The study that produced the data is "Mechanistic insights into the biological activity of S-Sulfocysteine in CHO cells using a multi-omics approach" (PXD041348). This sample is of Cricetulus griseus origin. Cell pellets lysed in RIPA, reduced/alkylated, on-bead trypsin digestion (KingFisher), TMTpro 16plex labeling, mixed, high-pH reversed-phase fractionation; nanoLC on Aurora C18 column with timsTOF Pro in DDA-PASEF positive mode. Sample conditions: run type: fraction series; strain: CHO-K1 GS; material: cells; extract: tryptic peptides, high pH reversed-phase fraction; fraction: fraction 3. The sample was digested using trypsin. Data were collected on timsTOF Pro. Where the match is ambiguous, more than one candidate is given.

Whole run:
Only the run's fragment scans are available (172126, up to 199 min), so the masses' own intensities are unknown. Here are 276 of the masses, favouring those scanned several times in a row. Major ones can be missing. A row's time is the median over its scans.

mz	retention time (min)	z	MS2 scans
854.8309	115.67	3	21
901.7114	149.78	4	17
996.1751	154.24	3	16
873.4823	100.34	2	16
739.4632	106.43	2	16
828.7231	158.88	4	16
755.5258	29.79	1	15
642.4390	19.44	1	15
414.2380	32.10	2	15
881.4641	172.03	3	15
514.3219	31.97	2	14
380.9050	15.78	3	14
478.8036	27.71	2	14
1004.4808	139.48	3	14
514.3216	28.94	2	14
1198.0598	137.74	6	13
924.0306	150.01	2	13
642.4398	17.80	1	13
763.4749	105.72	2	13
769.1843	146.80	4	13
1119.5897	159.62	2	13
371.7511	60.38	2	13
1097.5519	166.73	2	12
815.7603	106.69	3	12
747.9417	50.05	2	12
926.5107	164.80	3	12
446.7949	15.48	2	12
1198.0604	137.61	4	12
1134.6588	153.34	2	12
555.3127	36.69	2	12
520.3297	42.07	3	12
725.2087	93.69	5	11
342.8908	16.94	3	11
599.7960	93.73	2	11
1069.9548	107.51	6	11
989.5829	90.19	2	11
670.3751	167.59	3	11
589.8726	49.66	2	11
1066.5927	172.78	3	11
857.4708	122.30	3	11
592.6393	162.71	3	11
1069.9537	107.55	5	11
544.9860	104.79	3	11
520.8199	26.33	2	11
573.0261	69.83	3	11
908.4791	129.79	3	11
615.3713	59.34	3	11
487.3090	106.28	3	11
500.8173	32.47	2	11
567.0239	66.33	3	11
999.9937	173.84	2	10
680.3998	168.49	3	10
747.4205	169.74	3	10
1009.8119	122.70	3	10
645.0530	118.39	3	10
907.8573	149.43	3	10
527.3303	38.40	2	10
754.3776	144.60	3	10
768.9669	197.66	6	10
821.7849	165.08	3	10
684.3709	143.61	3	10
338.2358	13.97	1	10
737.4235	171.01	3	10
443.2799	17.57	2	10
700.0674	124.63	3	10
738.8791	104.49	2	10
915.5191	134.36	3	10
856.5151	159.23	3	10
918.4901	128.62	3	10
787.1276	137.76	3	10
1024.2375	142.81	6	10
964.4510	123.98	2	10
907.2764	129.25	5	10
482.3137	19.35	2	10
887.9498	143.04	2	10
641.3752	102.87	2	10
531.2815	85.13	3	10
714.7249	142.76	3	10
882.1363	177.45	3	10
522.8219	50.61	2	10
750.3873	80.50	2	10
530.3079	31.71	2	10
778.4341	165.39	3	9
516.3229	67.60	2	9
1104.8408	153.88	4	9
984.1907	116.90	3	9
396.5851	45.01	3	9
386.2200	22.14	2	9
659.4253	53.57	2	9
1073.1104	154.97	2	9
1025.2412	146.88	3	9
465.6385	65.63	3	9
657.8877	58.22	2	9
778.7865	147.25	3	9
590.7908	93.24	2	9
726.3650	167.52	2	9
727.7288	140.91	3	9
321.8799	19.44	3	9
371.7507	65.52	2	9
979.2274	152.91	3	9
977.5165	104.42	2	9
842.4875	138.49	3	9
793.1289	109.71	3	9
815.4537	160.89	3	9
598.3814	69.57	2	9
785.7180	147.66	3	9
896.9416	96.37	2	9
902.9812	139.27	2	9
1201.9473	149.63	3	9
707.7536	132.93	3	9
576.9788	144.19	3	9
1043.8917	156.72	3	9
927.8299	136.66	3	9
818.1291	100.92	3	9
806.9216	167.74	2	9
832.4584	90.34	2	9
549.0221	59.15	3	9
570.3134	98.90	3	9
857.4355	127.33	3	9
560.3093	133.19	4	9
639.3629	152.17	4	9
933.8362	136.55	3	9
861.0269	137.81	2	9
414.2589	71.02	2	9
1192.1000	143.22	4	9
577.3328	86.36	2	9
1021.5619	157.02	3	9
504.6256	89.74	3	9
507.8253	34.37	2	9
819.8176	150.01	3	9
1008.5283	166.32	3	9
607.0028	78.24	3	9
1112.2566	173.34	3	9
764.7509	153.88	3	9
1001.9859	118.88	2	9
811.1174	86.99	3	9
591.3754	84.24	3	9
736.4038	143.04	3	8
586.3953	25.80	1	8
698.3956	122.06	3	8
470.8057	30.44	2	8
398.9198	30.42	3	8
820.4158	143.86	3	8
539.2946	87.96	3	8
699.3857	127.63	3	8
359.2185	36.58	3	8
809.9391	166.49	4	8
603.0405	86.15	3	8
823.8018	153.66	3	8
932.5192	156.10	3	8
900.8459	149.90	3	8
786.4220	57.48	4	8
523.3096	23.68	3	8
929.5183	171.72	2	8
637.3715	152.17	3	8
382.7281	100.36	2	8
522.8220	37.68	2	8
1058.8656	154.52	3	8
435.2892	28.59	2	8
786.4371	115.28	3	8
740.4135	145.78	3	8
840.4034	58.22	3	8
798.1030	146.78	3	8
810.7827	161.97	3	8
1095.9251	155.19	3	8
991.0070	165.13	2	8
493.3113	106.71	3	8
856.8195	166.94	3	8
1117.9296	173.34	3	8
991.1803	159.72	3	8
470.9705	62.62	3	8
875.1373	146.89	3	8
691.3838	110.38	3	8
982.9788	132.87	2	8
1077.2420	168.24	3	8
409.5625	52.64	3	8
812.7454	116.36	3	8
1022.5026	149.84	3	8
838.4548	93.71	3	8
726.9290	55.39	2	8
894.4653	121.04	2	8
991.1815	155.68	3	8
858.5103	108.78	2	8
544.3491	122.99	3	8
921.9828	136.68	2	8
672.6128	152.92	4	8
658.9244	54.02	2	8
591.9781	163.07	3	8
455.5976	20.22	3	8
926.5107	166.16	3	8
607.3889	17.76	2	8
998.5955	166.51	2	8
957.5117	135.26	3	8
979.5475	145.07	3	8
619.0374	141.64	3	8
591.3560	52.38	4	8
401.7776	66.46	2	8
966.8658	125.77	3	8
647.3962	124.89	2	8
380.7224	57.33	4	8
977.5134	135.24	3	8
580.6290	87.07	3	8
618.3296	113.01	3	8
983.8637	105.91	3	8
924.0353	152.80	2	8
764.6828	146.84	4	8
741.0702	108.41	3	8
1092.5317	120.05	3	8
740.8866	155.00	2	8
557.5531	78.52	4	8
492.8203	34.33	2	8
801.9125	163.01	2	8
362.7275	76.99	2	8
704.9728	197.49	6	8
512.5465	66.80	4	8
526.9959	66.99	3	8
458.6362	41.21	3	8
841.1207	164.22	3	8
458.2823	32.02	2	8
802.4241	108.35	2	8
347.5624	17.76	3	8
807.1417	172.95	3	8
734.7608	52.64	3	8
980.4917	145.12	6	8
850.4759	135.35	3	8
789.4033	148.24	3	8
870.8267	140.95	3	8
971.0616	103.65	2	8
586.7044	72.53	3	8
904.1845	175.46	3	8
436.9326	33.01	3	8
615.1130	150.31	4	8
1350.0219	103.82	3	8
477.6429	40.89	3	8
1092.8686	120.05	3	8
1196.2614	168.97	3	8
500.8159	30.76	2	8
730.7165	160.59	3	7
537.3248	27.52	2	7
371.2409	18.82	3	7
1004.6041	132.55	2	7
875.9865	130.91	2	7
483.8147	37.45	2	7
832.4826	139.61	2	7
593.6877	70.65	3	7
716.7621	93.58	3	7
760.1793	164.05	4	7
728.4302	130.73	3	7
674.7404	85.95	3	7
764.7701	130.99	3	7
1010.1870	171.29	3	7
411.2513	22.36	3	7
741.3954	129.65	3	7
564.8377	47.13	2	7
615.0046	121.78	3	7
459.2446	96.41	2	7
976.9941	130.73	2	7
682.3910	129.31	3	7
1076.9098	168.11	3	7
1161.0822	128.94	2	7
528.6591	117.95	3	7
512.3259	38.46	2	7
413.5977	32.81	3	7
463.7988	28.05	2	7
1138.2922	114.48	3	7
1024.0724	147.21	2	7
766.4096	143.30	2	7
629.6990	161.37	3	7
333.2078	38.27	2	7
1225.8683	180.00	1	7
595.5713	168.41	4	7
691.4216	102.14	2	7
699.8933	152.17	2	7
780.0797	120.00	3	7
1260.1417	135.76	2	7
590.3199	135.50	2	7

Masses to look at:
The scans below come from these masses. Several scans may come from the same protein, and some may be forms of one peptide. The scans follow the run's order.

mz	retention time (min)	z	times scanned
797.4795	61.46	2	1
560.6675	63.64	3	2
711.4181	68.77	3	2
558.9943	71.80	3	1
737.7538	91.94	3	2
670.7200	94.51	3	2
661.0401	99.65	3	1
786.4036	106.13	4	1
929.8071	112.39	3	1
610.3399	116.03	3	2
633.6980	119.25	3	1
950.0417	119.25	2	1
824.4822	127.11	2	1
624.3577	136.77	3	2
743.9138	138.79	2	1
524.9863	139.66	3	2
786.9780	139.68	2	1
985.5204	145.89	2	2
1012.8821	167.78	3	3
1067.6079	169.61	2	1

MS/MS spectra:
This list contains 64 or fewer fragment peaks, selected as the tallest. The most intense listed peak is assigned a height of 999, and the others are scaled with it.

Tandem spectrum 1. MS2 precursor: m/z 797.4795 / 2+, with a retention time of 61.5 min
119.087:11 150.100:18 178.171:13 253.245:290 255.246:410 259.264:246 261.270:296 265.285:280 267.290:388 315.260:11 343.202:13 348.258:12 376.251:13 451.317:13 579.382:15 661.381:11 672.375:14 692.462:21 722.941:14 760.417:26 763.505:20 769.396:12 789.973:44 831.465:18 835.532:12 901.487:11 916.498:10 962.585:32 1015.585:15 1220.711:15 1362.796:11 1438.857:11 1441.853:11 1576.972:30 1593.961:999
Plausible peptides:
  [+304.2071]-AQQQAALQK[+304.2071] (highly likely)
Source protein: Golgi resident protein GCP60 (A0A8C2LIF3)
Peaks accounted for: p = 1593.961, y6 = 962.585, b4 = 760.417, y3 = 692.462, y4 = 763.505, b5 = 831.465, y2 = 579.382, b7 = 1015.585, b1 = 376.251, y1 = 451.317, a1 = 348.258

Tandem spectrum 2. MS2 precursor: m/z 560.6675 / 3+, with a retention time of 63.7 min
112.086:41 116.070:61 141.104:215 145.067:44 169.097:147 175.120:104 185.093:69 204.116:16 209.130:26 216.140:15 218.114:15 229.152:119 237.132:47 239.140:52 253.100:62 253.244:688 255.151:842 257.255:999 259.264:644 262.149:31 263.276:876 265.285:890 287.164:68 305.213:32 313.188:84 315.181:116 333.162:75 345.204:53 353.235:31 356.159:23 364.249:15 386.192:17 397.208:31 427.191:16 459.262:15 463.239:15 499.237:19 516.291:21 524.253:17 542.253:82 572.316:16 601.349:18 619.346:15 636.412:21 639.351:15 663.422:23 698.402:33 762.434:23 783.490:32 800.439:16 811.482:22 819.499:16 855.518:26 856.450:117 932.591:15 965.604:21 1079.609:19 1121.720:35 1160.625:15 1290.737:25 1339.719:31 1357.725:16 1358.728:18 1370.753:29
Plausible peptides:
  [+304.2071]-SK[+304.2071]PSLPAESR (highly likely)
Source protein: Serine and arginine-rich splicing factor 4 (Srsf4, A0A8C2MTP7)
Peaks accounted for: y8 = 856.450, y1 = 175.120, y5-NH3 = 542.253, R-NH3 immonium = 112.086, b5 = 1121.720, whole tag = 305.213, y2 = 262.149, b7-H2O++ = 636.412, a1 = 364.249

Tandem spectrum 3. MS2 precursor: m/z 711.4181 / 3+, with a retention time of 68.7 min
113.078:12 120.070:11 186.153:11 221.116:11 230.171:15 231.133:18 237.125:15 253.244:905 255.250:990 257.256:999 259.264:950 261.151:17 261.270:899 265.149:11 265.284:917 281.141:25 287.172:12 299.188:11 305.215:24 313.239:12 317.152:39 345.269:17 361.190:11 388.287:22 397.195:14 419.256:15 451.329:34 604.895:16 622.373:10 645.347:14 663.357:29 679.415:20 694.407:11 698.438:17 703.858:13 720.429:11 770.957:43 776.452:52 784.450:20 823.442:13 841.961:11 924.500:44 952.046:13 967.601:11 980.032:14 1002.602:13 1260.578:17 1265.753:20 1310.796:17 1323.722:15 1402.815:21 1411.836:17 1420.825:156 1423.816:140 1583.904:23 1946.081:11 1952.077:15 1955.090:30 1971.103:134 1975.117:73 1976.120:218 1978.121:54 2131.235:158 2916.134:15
Plausible peptides:
  [+304.2071]-TGEALK[+304.2071]TEENK[+304.2071] (highly likely)
Source protein: Apoptosis inhibitor 5 (Api5, A0A9J7G9F8)
Peaks accounted for: b8-H2O = 1420.825, b5 = 776.452, y5 = 924.500, y8++ = 770.957, b4 = 663.357, whole tag = 305.215, b9++ = 784.450, b4-H2O = 645.347, y4 = 823.442, y3 = 694.407

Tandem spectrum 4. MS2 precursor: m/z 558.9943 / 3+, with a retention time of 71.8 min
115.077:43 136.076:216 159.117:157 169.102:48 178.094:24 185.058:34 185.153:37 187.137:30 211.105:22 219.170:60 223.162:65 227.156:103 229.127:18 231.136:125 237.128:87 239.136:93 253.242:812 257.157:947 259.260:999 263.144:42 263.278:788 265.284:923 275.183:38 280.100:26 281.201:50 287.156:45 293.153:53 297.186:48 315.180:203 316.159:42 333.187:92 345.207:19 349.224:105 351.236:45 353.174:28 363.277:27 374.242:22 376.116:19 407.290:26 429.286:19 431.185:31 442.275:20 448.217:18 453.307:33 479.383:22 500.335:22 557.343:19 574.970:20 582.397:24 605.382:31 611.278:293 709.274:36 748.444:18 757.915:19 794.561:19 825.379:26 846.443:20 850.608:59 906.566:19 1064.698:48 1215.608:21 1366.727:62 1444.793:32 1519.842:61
Plausible peptides:
  [+304.2071]-K[+304.2071]LVDYDSAR (highly likely)
Source protein: Myc box-dependent-interacting protein 1 (Bin1, A0A8C2QFS0)
Peaks accounted for: y5 = 611.278, Y immonium = 136.076, y3-H2O = 315.180, y3 = 333.187, b2 = 850.608, b4 = 1064.698, y3-NH3 = 316.159, y6-NH3 = 709.274, b5-H2O++ = 605.382, y4-NH3 = 431.185, y7 = 825.379, y2-NH3 = 229.127, y4 = 448.217

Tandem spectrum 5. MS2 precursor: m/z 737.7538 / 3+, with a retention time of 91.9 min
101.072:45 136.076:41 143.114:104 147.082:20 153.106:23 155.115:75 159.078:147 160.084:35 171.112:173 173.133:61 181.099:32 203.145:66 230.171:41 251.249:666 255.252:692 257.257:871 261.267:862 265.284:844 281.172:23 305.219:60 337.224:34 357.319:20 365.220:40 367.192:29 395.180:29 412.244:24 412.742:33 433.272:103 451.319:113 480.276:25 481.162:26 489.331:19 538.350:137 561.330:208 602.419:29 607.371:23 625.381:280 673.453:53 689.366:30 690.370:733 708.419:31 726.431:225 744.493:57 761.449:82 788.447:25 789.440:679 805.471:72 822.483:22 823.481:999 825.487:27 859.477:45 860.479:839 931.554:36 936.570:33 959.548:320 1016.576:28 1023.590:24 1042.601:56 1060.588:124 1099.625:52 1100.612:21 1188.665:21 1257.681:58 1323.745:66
Plausible peptides:
  [+304.2071]-QQEVAVTGASLPTSSK[+304.2071] (almost certain)
Source protein: Golgi resident protein GCP60 (A0A8C2LIF3)
Peaks accounted for: y5 = 823.481, b5 = 860.479, b3 = 690.370, b4 = 789.440, b6 = 959.548, y3 = 625.381, y4 = 726.431, b2 = 561.330, VA internal = 171.112, y2 = 538.350, b7 = 1060.588, y1 = 451.319, b1 = 433.272, y13++ = 761.449, y5-H2O = 805.471, b10-H2O = 1257.681, Q immonium = 101.072, a6 = 931.554, y6 = 936.570, y4-H2O = 708.419, y7 = 1023.590, y5++ = 412.244, y3-H2O = 607.371, b9 = 1188.665

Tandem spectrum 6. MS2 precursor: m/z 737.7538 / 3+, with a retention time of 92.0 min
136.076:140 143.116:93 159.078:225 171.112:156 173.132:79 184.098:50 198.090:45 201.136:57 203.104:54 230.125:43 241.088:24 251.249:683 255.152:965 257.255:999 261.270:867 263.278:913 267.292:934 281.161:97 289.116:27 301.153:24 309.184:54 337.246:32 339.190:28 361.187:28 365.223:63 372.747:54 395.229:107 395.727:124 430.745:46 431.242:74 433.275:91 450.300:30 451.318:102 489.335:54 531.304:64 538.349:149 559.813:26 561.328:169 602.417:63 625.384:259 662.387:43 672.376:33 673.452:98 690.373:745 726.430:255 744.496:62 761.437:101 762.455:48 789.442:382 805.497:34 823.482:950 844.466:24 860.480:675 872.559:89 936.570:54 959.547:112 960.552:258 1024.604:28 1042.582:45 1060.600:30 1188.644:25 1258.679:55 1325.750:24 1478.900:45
Same precursor as scan 5 and at about the same time. Recurring here: scan 5's b9, y1, y2, y3, y4, y5, y6 and y13++.
Plausible peptides:
  [+304.2071]-QQEVAVTGASLPTSSK[+304.2071] (almost certain)
Source protein: Golgi resident protein GCP60 (A0A8C2LIF3)
Peaks accounted for: y5 = 823.482, b3 = 690.373, b5 = 860.480, b4 = 789.442, y3 = 625.384, y4 = 726.430, b2 = 561.328, y2 = 538.349, b6 = 959.547, y1 = 451.318, y13++ = 761.437, b1 = 433.275, b10-NH3 = 1258.679, y6 = 936.570, b7-H2O = 1042.582, a3 = 662.387, b7 = 1060.600, b9 = 1188.644

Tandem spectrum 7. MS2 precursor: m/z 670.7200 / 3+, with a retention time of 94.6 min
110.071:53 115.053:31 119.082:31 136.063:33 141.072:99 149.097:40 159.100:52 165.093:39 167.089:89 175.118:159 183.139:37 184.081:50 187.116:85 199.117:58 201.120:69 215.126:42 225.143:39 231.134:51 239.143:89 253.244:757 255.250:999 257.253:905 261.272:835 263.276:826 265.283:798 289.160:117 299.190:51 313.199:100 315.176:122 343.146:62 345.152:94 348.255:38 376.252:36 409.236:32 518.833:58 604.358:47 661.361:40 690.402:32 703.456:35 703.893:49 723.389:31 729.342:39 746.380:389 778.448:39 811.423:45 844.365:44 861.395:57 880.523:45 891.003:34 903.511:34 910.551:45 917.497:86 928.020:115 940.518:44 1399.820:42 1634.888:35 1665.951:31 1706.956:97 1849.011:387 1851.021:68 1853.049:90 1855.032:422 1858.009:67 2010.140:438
Plausible peptides:
  [+304.2071]-ALDK[+304.2071]LDGTEINGR (highly likely)
Source protein: a variant or close relative of Serine and arginine-rich splicing factor 4 (Srsf4, A0A8C2MTP7)
Peaks accounted for: p = 2010.140, y7 = 746.380, y1 = 175.118, b4++ = 518.833, y8 = 861.395, y10++ = 703.893, b3 = 604.358, y8-NH3 = 844.365, y7-NH3 = 729.342, a1 = 348.255, b1 = 376.252, y12 = 1634.888

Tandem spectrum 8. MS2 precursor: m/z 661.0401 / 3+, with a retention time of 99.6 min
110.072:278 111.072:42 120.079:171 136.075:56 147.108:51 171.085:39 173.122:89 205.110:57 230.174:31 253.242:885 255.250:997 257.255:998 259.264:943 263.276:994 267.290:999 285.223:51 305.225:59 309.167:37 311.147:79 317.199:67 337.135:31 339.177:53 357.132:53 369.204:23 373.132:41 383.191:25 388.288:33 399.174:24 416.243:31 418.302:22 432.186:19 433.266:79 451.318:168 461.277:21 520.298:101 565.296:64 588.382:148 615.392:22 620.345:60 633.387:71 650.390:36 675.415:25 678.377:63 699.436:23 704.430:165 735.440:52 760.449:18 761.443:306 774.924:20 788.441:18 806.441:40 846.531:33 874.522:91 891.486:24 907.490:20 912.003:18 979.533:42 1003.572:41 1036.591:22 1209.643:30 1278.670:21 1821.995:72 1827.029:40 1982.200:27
Plausible peptides:
  [+304.2071]-QSIAGLEENFHK[+304.2071] (almost certain)
Source protein: Myc box-dependent-interacting protein 1 (Bin1, A0A8C2QFS0)
Peaks accounted for: b5 = 761.443, H immonium = 110.072, F immonium = 120.079, y1 = 451.318, b4 = 704.430, y2 = 588.382, b2 = 520.298, b6 = 874.522, b1 = 433.266, b3 = 633.387, y3 = 735.440, b7 = 1003.572, a6 = 846.531, y11++ = 774.924

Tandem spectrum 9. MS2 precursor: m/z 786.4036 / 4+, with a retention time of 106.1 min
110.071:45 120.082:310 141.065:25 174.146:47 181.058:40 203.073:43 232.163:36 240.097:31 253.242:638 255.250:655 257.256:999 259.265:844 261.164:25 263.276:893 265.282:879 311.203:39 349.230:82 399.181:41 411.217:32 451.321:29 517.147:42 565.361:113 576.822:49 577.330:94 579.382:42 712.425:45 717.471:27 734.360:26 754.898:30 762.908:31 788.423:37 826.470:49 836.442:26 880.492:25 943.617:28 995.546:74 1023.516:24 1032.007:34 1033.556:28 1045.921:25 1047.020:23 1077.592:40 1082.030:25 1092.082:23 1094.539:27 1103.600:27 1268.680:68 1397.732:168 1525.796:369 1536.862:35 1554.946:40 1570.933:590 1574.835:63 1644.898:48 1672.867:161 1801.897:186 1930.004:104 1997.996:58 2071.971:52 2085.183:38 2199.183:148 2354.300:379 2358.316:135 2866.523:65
Plausible peptides:
  [+304.2071]-ADETK[+304.2071]DEQFEQC[+57.0215]VQNFNK[+304.2071] (almost certain)
Source protein: Myc box-dependent-interacting protein 1 (Bin1, A0A8C2QFS0)
Peaks accounted for: b8 = 1525.796, F immonium = 120.082, b10 = 1801.897, b7 = 1397.732, b9 = 1672.867, y2 = 565.361, b5++ = 577.330, b6 = 1268.680, b12-H2O = 2071.971, y4 = 826.470, y3 = 712.425, b8-NH3++ = 754.898, y1 = 451.321

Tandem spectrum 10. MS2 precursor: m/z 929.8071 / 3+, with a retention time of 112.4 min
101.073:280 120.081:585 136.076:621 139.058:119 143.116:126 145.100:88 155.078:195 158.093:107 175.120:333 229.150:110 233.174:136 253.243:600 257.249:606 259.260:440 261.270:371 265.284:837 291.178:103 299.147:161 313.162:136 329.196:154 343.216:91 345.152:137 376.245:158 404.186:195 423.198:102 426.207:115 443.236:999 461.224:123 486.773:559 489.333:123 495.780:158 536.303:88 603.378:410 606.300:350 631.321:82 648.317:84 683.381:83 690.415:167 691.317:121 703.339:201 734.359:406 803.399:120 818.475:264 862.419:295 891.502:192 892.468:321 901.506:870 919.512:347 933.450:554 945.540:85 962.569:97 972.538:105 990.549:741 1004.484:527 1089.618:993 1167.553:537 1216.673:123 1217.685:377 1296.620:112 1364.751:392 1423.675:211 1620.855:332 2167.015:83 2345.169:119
Plausible peptides:
  [+304.2071]-ALNSQTAVQFQQYAAQQYPGNR (almost certain)
Source protein: Golgi resident protein GCP60 (A0A8C2LIF3)
Peaks accounted for: y4 = 443.236, b8 = 1089.618, b6-H2O = 901.506, b7 = 990.549, Y immonium = 136.076, F immonium = 120.081, y8 = 933.450, y10 = 1167.553, y9 = 1004.484, b3 = 603.378, y6 = 734.359, b10 = 1364.751, b9 = 1217.685, y5 = 606.300, b6 = 919.512, y1 = 175.120, b12 = 1620.855, y7 = 862.419, b5 = 818.475, y12 = 1423.675, b4 = 690.415, b1 = 376.245, b2 = 489.333, b18 = 2345.169, y4-NH3 = 426.207, y1-NH3 = 158.093, b7-H2O = 972.538, y7-NH3++ = 423.198, y11++ = 648.317, y19-H2O = 2167.015

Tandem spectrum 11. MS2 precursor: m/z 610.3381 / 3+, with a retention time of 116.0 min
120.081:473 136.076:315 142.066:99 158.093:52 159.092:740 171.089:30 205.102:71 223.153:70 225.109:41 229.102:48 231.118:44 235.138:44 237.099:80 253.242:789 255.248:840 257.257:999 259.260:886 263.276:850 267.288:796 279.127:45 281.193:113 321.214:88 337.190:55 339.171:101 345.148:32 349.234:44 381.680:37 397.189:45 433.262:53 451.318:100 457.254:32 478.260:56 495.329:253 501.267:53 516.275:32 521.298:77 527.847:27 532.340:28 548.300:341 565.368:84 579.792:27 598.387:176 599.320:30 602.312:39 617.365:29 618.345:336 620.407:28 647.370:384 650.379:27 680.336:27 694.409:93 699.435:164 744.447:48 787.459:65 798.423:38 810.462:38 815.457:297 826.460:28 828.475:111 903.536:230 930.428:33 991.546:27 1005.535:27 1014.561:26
Plausible peptides:
  [+304.2071]-ENVPAWETFK[+304.2071] (almost certain)
Source protein: RNA helicase aquarius (Aqr, A0A8C2MRH8)
Peaks accounted for: W immonium = 159.092, F immonium = 120.081, b3 = 647.370, b2 = 548.300, b5 = 815.457, y2 = 598.387, y3 = 699.435, y4 = 828.475, y1 = 451.318, a5 = 787.459, y4-H2O = 810.462, b5-NH3 = 798.423, y5 = 1014.561

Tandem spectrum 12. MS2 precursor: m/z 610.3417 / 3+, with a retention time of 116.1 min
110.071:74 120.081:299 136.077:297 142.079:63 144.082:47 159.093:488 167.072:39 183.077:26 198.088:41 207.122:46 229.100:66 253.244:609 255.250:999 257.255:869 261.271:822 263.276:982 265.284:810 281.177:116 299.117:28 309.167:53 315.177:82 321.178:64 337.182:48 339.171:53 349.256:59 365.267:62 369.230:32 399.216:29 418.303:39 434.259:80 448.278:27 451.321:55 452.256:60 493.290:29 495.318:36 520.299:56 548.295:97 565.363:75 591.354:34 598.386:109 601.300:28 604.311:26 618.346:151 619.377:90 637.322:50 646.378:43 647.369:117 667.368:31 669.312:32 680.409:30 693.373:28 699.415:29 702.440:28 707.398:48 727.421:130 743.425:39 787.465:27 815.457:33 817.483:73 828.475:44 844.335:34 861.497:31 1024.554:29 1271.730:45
Same precursor as scan 11 and at about the same time. The peaks in common include scan 11's b2, b3, b5, y1, y2 and y4.
Plausible peptides:
  [+304.2071]-ENVPAWETFK[+304.2071] (highly likely)
Source protein: RNA helicase aquarius (Aqr, A0A8C2MRH8)
Peaks accounted for: W immonium = 159.093, F immonium = 120.081, b3 = 647.369, y2 = 598.386, b2 = 548.295, a3 = 619.377, b1 = 434.259, a2 = 520.299, y1 = 451.321, y4 = 828.475, b5 = 815.457, a5 = 787.465

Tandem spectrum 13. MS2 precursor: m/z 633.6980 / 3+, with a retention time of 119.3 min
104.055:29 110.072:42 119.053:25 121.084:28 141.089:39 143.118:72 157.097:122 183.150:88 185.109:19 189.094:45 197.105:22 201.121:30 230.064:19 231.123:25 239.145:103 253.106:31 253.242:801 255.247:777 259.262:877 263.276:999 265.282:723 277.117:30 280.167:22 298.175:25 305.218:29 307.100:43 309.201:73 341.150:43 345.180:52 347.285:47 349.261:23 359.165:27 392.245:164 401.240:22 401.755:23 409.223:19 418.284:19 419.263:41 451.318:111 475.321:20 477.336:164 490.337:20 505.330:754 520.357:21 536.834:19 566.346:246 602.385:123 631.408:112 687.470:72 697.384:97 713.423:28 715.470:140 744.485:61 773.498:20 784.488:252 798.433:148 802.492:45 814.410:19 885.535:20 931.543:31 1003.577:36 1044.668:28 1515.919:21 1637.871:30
Plausible peptides:
  [+304.2071]-SIPLSEAVTMDK[+304.2071] (almost certain)
Source protein: RNA helicase aquarius (Aqr, A0A8C2MRH8)
Peaks accounted for: b2 = 505.330, b5-H2O = 784.488, y2 = 566.346, a2 = 477.336, b1 = 392.245, y4 = 798.433, b4 = 715.470, b3 = 602.385, y1 = 451.318, y3 = 697.384, a4 = 687.470, b5 = 802.492, b6 = 931.543, M immonium = 104.055, PLS internal = 298.175, PLS-H2O internal = 280.167

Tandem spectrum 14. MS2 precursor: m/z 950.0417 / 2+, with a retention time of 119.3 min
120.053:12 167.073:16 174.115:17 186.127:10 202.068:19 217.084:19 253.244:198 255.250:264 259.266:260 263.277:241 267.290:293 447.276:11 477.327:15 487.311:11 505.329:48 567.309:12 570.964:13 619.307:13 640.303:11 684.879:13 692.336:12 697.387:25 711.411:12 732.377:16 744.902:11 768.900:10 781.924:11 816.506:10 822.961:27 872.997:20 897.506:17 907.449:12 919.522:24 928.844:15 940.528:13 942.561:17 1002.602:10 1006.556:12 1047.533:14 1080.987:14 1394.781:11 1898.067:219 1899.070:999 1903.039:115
Plausible peptides:
  [+304.2071]-SIPLSEAVTMDK[+304.2071] (highly likely)
Source protein: RNA helicase aquarius (Aqr, A0A8C2MRH8)
Peaks accounted for: p = 1899.070, b2 = 505.329, y3 = 697.387, y5 = 897.506, a2 = 477.327, b2-H2O = 487.311

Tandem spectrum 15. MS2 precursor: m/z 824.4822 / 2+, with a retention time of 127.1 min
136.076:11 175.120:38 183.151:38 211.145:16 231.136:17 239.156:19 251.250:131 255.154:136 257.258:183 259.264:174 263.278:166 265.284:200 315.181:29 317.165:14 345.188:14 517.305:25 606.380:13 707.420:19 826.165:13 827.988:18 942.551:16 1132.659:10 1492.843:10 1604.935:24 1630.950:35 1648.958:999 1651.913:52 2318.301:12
Plausible peptides: not identified

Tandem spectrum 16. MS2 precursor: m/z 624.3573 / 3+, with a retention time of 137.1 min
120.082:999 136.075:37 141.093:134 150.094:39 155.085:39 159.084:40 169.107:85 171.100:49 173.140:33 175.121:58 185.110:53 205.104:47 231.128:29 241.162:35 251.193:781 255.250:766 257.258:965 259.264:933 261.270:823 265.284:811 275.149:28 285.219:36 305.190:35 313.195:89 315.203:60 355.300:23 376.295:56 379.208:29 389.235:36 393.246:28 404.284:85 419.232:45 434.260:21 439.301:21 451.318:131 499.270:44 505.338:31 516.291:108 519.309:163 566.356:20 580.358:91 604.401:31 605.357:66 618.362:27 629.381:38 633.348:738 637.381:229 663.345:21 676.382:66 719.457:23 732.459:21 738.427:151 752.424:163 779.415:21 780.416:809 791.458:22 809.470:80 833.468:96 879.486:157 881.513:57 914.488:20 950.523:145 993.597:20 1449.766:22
Plausible peptides:
  [+304.2071]-VTVNDPALQIPPFR (more likely than not)
  [+304.2071]-VNSAGRAAPGGLNARR (less likely)
Source protein: RNA helicase aquarius (Aqr, A0A8C2MRH8), if the peptide is right
Fragments explained for the first candidate: F immonium = 120.082, y4 = 516.291, b5 = 833.468, b1 = 404.284, y1 = 175.121, a1 = 376.295, y3 = 419.232, y4-NH3 = 499.270, y5 = 629.381, b3 = 604.401, b2 = 505.338, p-H2O+++ = 618.362, y13-H2O = 1449.766

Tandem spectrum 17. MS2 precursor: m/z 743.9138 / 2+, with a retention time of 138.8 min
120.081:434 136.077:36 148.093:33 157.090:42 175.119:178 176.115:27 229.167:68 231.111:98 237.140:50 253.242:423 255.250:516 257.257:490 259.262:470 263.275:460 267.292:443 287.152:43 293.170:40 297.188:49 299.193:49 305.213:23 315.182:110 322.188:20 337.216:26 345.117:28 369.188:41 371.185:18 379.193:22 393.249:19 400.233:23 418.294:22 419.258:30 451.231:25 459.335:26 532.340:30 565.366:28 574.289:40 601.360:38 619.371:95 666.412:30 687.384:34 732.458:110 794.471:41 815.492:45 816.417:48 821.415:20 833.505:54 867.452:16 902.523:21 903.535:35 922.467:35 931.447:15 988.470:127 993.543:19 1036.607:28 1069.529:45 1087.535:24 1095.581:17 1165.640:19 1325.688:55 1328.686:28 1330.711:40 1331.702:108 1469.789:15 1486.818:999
Plausible peptides:
  [+304.2071]-IFTQLEEFR (highly likely)
Source protein: RNA helicase aquarius (Aqr, A0A8C2MRH8)
Peaks accounted for: p = 1486.818, F immonium = 120.081, y1 = 175.119, y8 = 1069.529, b4 = 794.471, y7 = 922.467, b3 = 666.412, b2 = 565.366, b6 = 1036.607, y3 = 451.231, whole tag = 305.213, b1 = 418.294, y6 = 821.415, y2 = 322.188, b7 = 1165.640

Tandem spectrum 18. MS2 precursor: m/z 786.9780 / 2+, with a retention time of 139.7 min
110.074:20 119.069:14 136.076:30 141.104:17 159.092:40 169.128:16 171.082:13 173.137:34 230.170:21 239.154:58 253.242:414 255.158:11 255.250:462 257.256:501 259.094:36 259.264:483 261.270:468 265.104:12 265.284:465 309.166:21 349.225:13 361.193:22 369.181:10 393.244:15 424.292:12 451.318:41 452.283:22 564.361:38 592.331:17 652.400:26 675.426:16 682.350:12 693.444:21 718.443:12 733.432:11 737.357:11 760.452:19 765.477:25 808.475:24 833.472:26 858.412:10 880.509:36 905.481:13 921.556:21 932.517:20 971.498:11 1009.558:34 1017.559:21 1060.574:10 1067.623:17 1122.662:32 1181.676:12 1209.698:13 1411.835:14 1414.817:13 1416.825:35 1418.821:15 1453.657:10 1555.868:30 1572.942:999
Plausible peptides:
  [+304.2071]-FISLDELK[+304.2071] (highly likely)
Source protein: Thymocyte nuclear protein 1 (Thyn1, G3GTV8)
Peaks accounted for: p = 1572.942, y1 = 451.318, b5 = 880.509, b6 = 1009.558, b3 = 652.400, b4 = 765.477, y4 = 808.475, b1 = 452.283, y3 = 693.444, y5 = 921.556, y3-H2O = 675.426, a1 = 424.292

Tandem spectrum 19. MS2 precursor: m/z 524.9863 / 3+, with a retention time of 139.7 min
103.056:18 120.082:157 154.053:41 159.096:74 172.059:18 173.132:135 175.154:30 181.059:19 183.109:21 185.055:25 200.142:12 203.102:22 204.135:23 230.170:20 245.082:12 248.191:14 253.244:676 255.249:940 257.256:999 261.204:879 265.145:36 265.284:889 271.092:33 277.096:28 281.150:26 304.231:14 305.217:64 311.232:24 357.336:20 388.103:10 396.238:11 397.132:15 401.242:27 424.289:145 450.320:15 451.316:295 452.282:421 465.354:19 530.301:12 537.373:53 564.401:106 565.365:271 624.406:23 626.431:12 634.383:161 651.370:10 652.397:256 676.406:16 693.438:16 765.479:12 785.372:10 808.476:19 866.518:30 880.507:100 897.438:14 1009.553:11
The same neutral mass as scan 18, at another charge and at about the same time. Recurring here: that scan's b1, b3, b4, b5, b6, y1, y3 and y4.
Plausible peptides:
  [+304.2071]-FISLDELK[+304.2071] (almost certain)
Source protein: Thymocyte nuclear protein 1 (Thyn1, G3GTV8)
Peaks accounted for: b1 = 452.282, y1 = 451.316, b2 = 565.365, b3 = 652.397, b3-H2O = 634.383, F immonium = 120.082, a1 = 424.289, y2 = 564.401, b5 = 880.507, a2 = 537.373, a3 = 624.406, y4 = 808.476, y3 = 693.438, b4 = 765.479, b6 = 1009.553

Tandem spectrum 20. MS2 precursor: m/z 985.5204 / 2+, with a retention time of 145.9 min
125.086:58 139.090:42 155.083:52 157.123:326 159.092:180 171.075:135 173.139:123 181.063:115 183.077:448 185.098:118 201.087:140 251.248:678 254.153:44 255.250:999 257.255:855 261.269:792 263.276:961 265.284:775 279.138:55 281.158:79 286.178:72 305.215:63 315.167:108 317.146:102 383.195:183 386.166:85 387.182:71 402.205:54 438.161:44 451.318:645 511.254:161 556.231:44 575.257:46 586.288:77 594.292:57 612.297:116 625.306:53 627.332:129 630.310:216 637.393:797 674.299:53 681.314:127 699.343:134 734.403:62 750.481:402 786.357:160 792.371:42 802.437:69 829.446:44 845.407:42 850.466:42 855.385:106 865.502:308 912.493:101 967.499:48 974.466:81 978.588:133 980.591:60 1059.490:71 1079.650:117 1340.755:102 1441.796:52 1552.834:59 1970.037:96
Plausible peptides:
  [+42.0106]-SALSQTSSSTLDLWK[+304.2071] (almost certain)
Source protein: FancG (FancG/Xrcc9, Q9EQS1)
Peaks accounted for: y2 = 637.393, y1 = 451.318, b2-H2O = 183.077, y3 = 750.481, y4 = 865.502, b6 = 630.310, b4-H2O = 383.195, W immonium = 159.092, b5-H2O = 511.254, b8-H2O = 786.357, b2 = 201.087, b7-H2O = 699.343, y5 = 978.588, y6 = 1079.650, b6-H2O = 612.297, y9 = 1340.755, SQT internal = 317.146, y14-NH3++ = 912.493, p = 1970.037, a3 = 286.178, whole tag = 305.215, y11-NH3 = 1552.834, y10 = 1441.796

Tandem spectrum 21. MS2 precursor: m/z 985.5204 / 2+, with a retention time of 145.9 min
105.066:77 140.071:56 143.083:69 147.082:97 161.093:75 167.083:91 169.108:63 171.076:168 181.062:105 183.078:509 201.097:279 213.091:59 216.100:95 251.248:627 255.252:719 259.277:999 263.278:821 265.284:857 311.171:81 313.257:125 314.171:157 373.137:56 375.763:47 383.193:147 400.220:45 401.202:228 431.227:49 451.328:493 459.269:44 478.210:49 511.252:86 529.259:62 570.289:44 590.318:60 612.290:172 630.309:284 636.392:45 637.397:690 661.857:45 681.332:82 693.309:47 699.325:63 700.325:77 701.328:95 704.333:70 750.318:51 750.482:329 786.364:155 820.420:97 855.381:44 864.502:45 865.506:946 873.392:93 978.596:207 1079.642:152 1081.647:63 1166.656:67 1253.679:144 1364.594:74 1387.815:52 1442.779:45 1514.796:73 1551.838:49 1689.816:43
The same precursor as scan 20 and at about the same time. Recurring here: that scan's b6, y2, y3, y4, y5 and y6.
Plausible peptides:
  [+42.0106]-SALSQTSSSTLDLWK[+304.2071] (almost certain)
Source protein: FancG (FancG/Xrcc9, Q9EQS1)
Peaks accounted for: y4 = 865.506, y2 = 637.397, b2-H2O = 183.078, y3 = 750.482, b6 = 630.309, b4 = 401.202, y5 = 978.596, b6-H2O = 612.290, b3 = 314.171, b8-H2O = 786.364, y6 = 1079.642, b4-H2O = 383.193, y12-NH3++ = 820.420, b9-H2O = 873.392, b5-H2O = 511.252, b7-H2O = 699.325, b5 = 529.259, y11-H2O = 1551.838, ALSQ internal = 400.220

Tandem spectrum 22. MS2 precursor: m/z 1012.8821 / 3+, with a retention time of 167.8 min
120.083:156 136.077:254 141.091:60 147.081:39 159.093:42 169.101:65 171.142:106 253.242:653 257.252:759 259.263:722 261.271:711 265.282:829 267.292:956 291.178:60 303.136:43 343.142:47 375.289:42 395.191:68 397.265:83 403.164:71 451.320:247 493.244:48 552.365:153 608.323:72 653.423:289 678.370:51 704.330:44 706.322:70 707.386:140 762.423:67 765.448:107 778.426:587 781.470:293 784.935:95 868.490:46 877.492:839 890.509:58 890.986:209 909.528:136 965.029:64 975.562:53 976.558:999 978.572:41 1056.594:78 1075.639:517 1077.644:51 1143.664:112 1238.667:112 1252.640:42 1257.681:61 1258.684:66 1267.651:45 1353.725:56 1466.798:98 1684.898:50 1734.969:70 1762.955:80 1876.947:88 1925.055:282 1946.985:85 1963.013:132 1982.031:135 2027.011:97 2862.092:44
Plausible peptides: no reliable match
Some peaks fit a peptide that may have been co-isolated: [+304.2071]-DSTVAVVVYDITNVNSFQQTTK[+304.2071] (3+), giving y1 = 451.320, y2 = 552.365, b3 = 608.323, b4 = 707.386, b5 = 778.426, y4 = 781.470, b6 = 877.492, y5 = 909.528, b7 = 976.558, y6 = 1056.594, b8 = 1075.639, y8 = 1257.681, b10 = 1353.725, b11 = 1466.798, y14 = 1963.013, b16 = 1982.031

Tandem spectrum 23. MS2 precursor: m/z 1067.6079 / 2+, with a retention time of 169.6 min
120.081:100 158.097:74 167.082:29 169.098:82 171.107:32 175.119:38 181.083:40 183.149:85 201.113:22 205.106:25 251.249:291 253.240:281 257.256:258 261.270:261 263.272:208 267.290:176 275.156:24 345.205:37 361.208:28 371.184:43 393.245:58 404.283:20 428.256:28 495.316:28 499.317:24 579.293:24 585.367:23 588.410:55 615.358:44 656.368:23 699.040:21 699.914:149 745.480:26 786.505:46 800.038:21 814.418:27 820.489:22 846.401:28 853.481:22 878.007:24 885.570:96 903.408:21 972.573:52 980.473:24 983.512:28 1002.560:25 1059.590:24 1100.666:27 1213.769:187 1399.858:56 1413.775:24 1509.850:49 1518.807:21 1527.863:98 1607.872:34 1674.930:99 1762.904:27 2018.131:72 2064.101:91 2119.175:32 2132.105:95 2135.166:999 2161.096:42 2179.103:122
Plausible peptides:
  [+304.2071]-IVAPTVSQINAEFVTQL (almost certain)
Source protein: RNA helicase aquarius (Aqr, A0A8C2MRH8)
Peaks accounted for: b9 = 1213.769, F immonium = 120.081, b13 = 1674.930, b12 = 1527.863, b6 = 885.570, b3 = 588.410, b12-H2O = 1509.850, b5 = 786.505, y3 = 361.208, b8 = 1100.666

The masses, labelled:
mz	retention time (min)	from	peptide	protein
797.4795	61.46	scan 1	[+304.2071]-AQQQAALQK[+304.2071]	Golgi resident protein GCP60 (A0A8C2LIF3)
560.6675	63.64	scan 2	[+304.2071]-SK[+304.2071]PSLPAESR	Srsf4
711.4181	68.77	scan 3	[+304.2071]-TGEALK[+304.2071]TEENK[+304.2071]	Api5
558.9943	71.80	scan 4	[+304.2071]-K[+304.2071]LVDYDSAR	Bin1
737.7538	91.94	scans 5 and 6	[+304.2071]-QQEVAVTGASLPTSSK[+304.2071]	Golgi resident protein GCP60 (A0A8C2LIF3)
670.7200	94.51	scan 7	[+304.2071]-ALDK[+304.2071]LDGTEINGR	a variant or close relative of Srsf4
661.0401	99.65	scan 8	[+304.2071]-QSIAGLEENFHK[+304.2071]	Bin1
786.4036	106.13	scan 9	[+304.2071]-ADETK[+304.2071]DEQFEQC[+57.0215]VQNFNK[+304.2071]	Bin1
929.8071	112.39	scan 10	[+304.2071]-ALNSQTAVQFQQYAAQQYPGNR	Golgi resident protein GCP60 (A0A8C2LIF3)
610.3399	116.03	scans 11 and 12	[+304.2071]-ENVPAWETFK[+304.2071]	Aqr
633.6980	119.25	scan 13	[+304.2071]-SIPLSEAVTMDK[+304.2071]	Aqr
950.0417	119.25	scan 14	[+304.2071]-SIPLSEAVTMDK[+304.2071]	Aqr
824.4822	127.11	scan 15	no label	-
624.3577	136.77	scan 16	[+304.2071]-VTVNDPALQIPPFR (uncertain)	Aqr, if the peptide is right
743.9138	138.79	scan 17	[+304.2071]-IFTQLEEFR	Aqr
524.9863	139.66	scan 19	[+304.2071]-FISLDELK[+304.2071]	Thyn1
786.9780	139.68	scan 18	[+304.2071]-FISLDELK[+304.2071]	Thyn1
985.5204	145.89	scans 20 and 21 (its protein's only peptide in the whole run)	[+42.0106]-SALSQTSSSTLDLWK[+304.2071]	FancG/Xrcc9 (rests on one peptide)
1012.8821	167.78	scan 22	no label	-
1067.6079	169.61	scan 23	[+304.2071]-IVAPTVSQINAEFVTQL	Aqr

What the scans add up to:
- Scans 1, 5, 6 and 10: 3 peptides of Golgi resident protein GCP60 (A0A8C2LIF3). These scans cover residues 246-267 and 295-319 of its 525 residues.
- Scans 2 and 7: 2 peptides of Serine and arginine-rich splicing factor 4 (Srsf4, A0A8C2MTP7) or of its close relatives.
- Scans 4, 8 and 9: 3 peptides of Myc box-dependent-interacting protein 1 (Bin1, A0A8C2QFS0). These scans cover residues 36-53, 146-154 and 243-254 of its 607 residues.
- Scans 11, 12, 13, 14, 17 and 23: 4 peptides of RNA helicase aquarius (Aqr, A0A8C2MRH8). These scans cover residues 10-26, 104-113, 235-246 and 1004-1012 of its 1484 residues. Scan 16 may belong here too.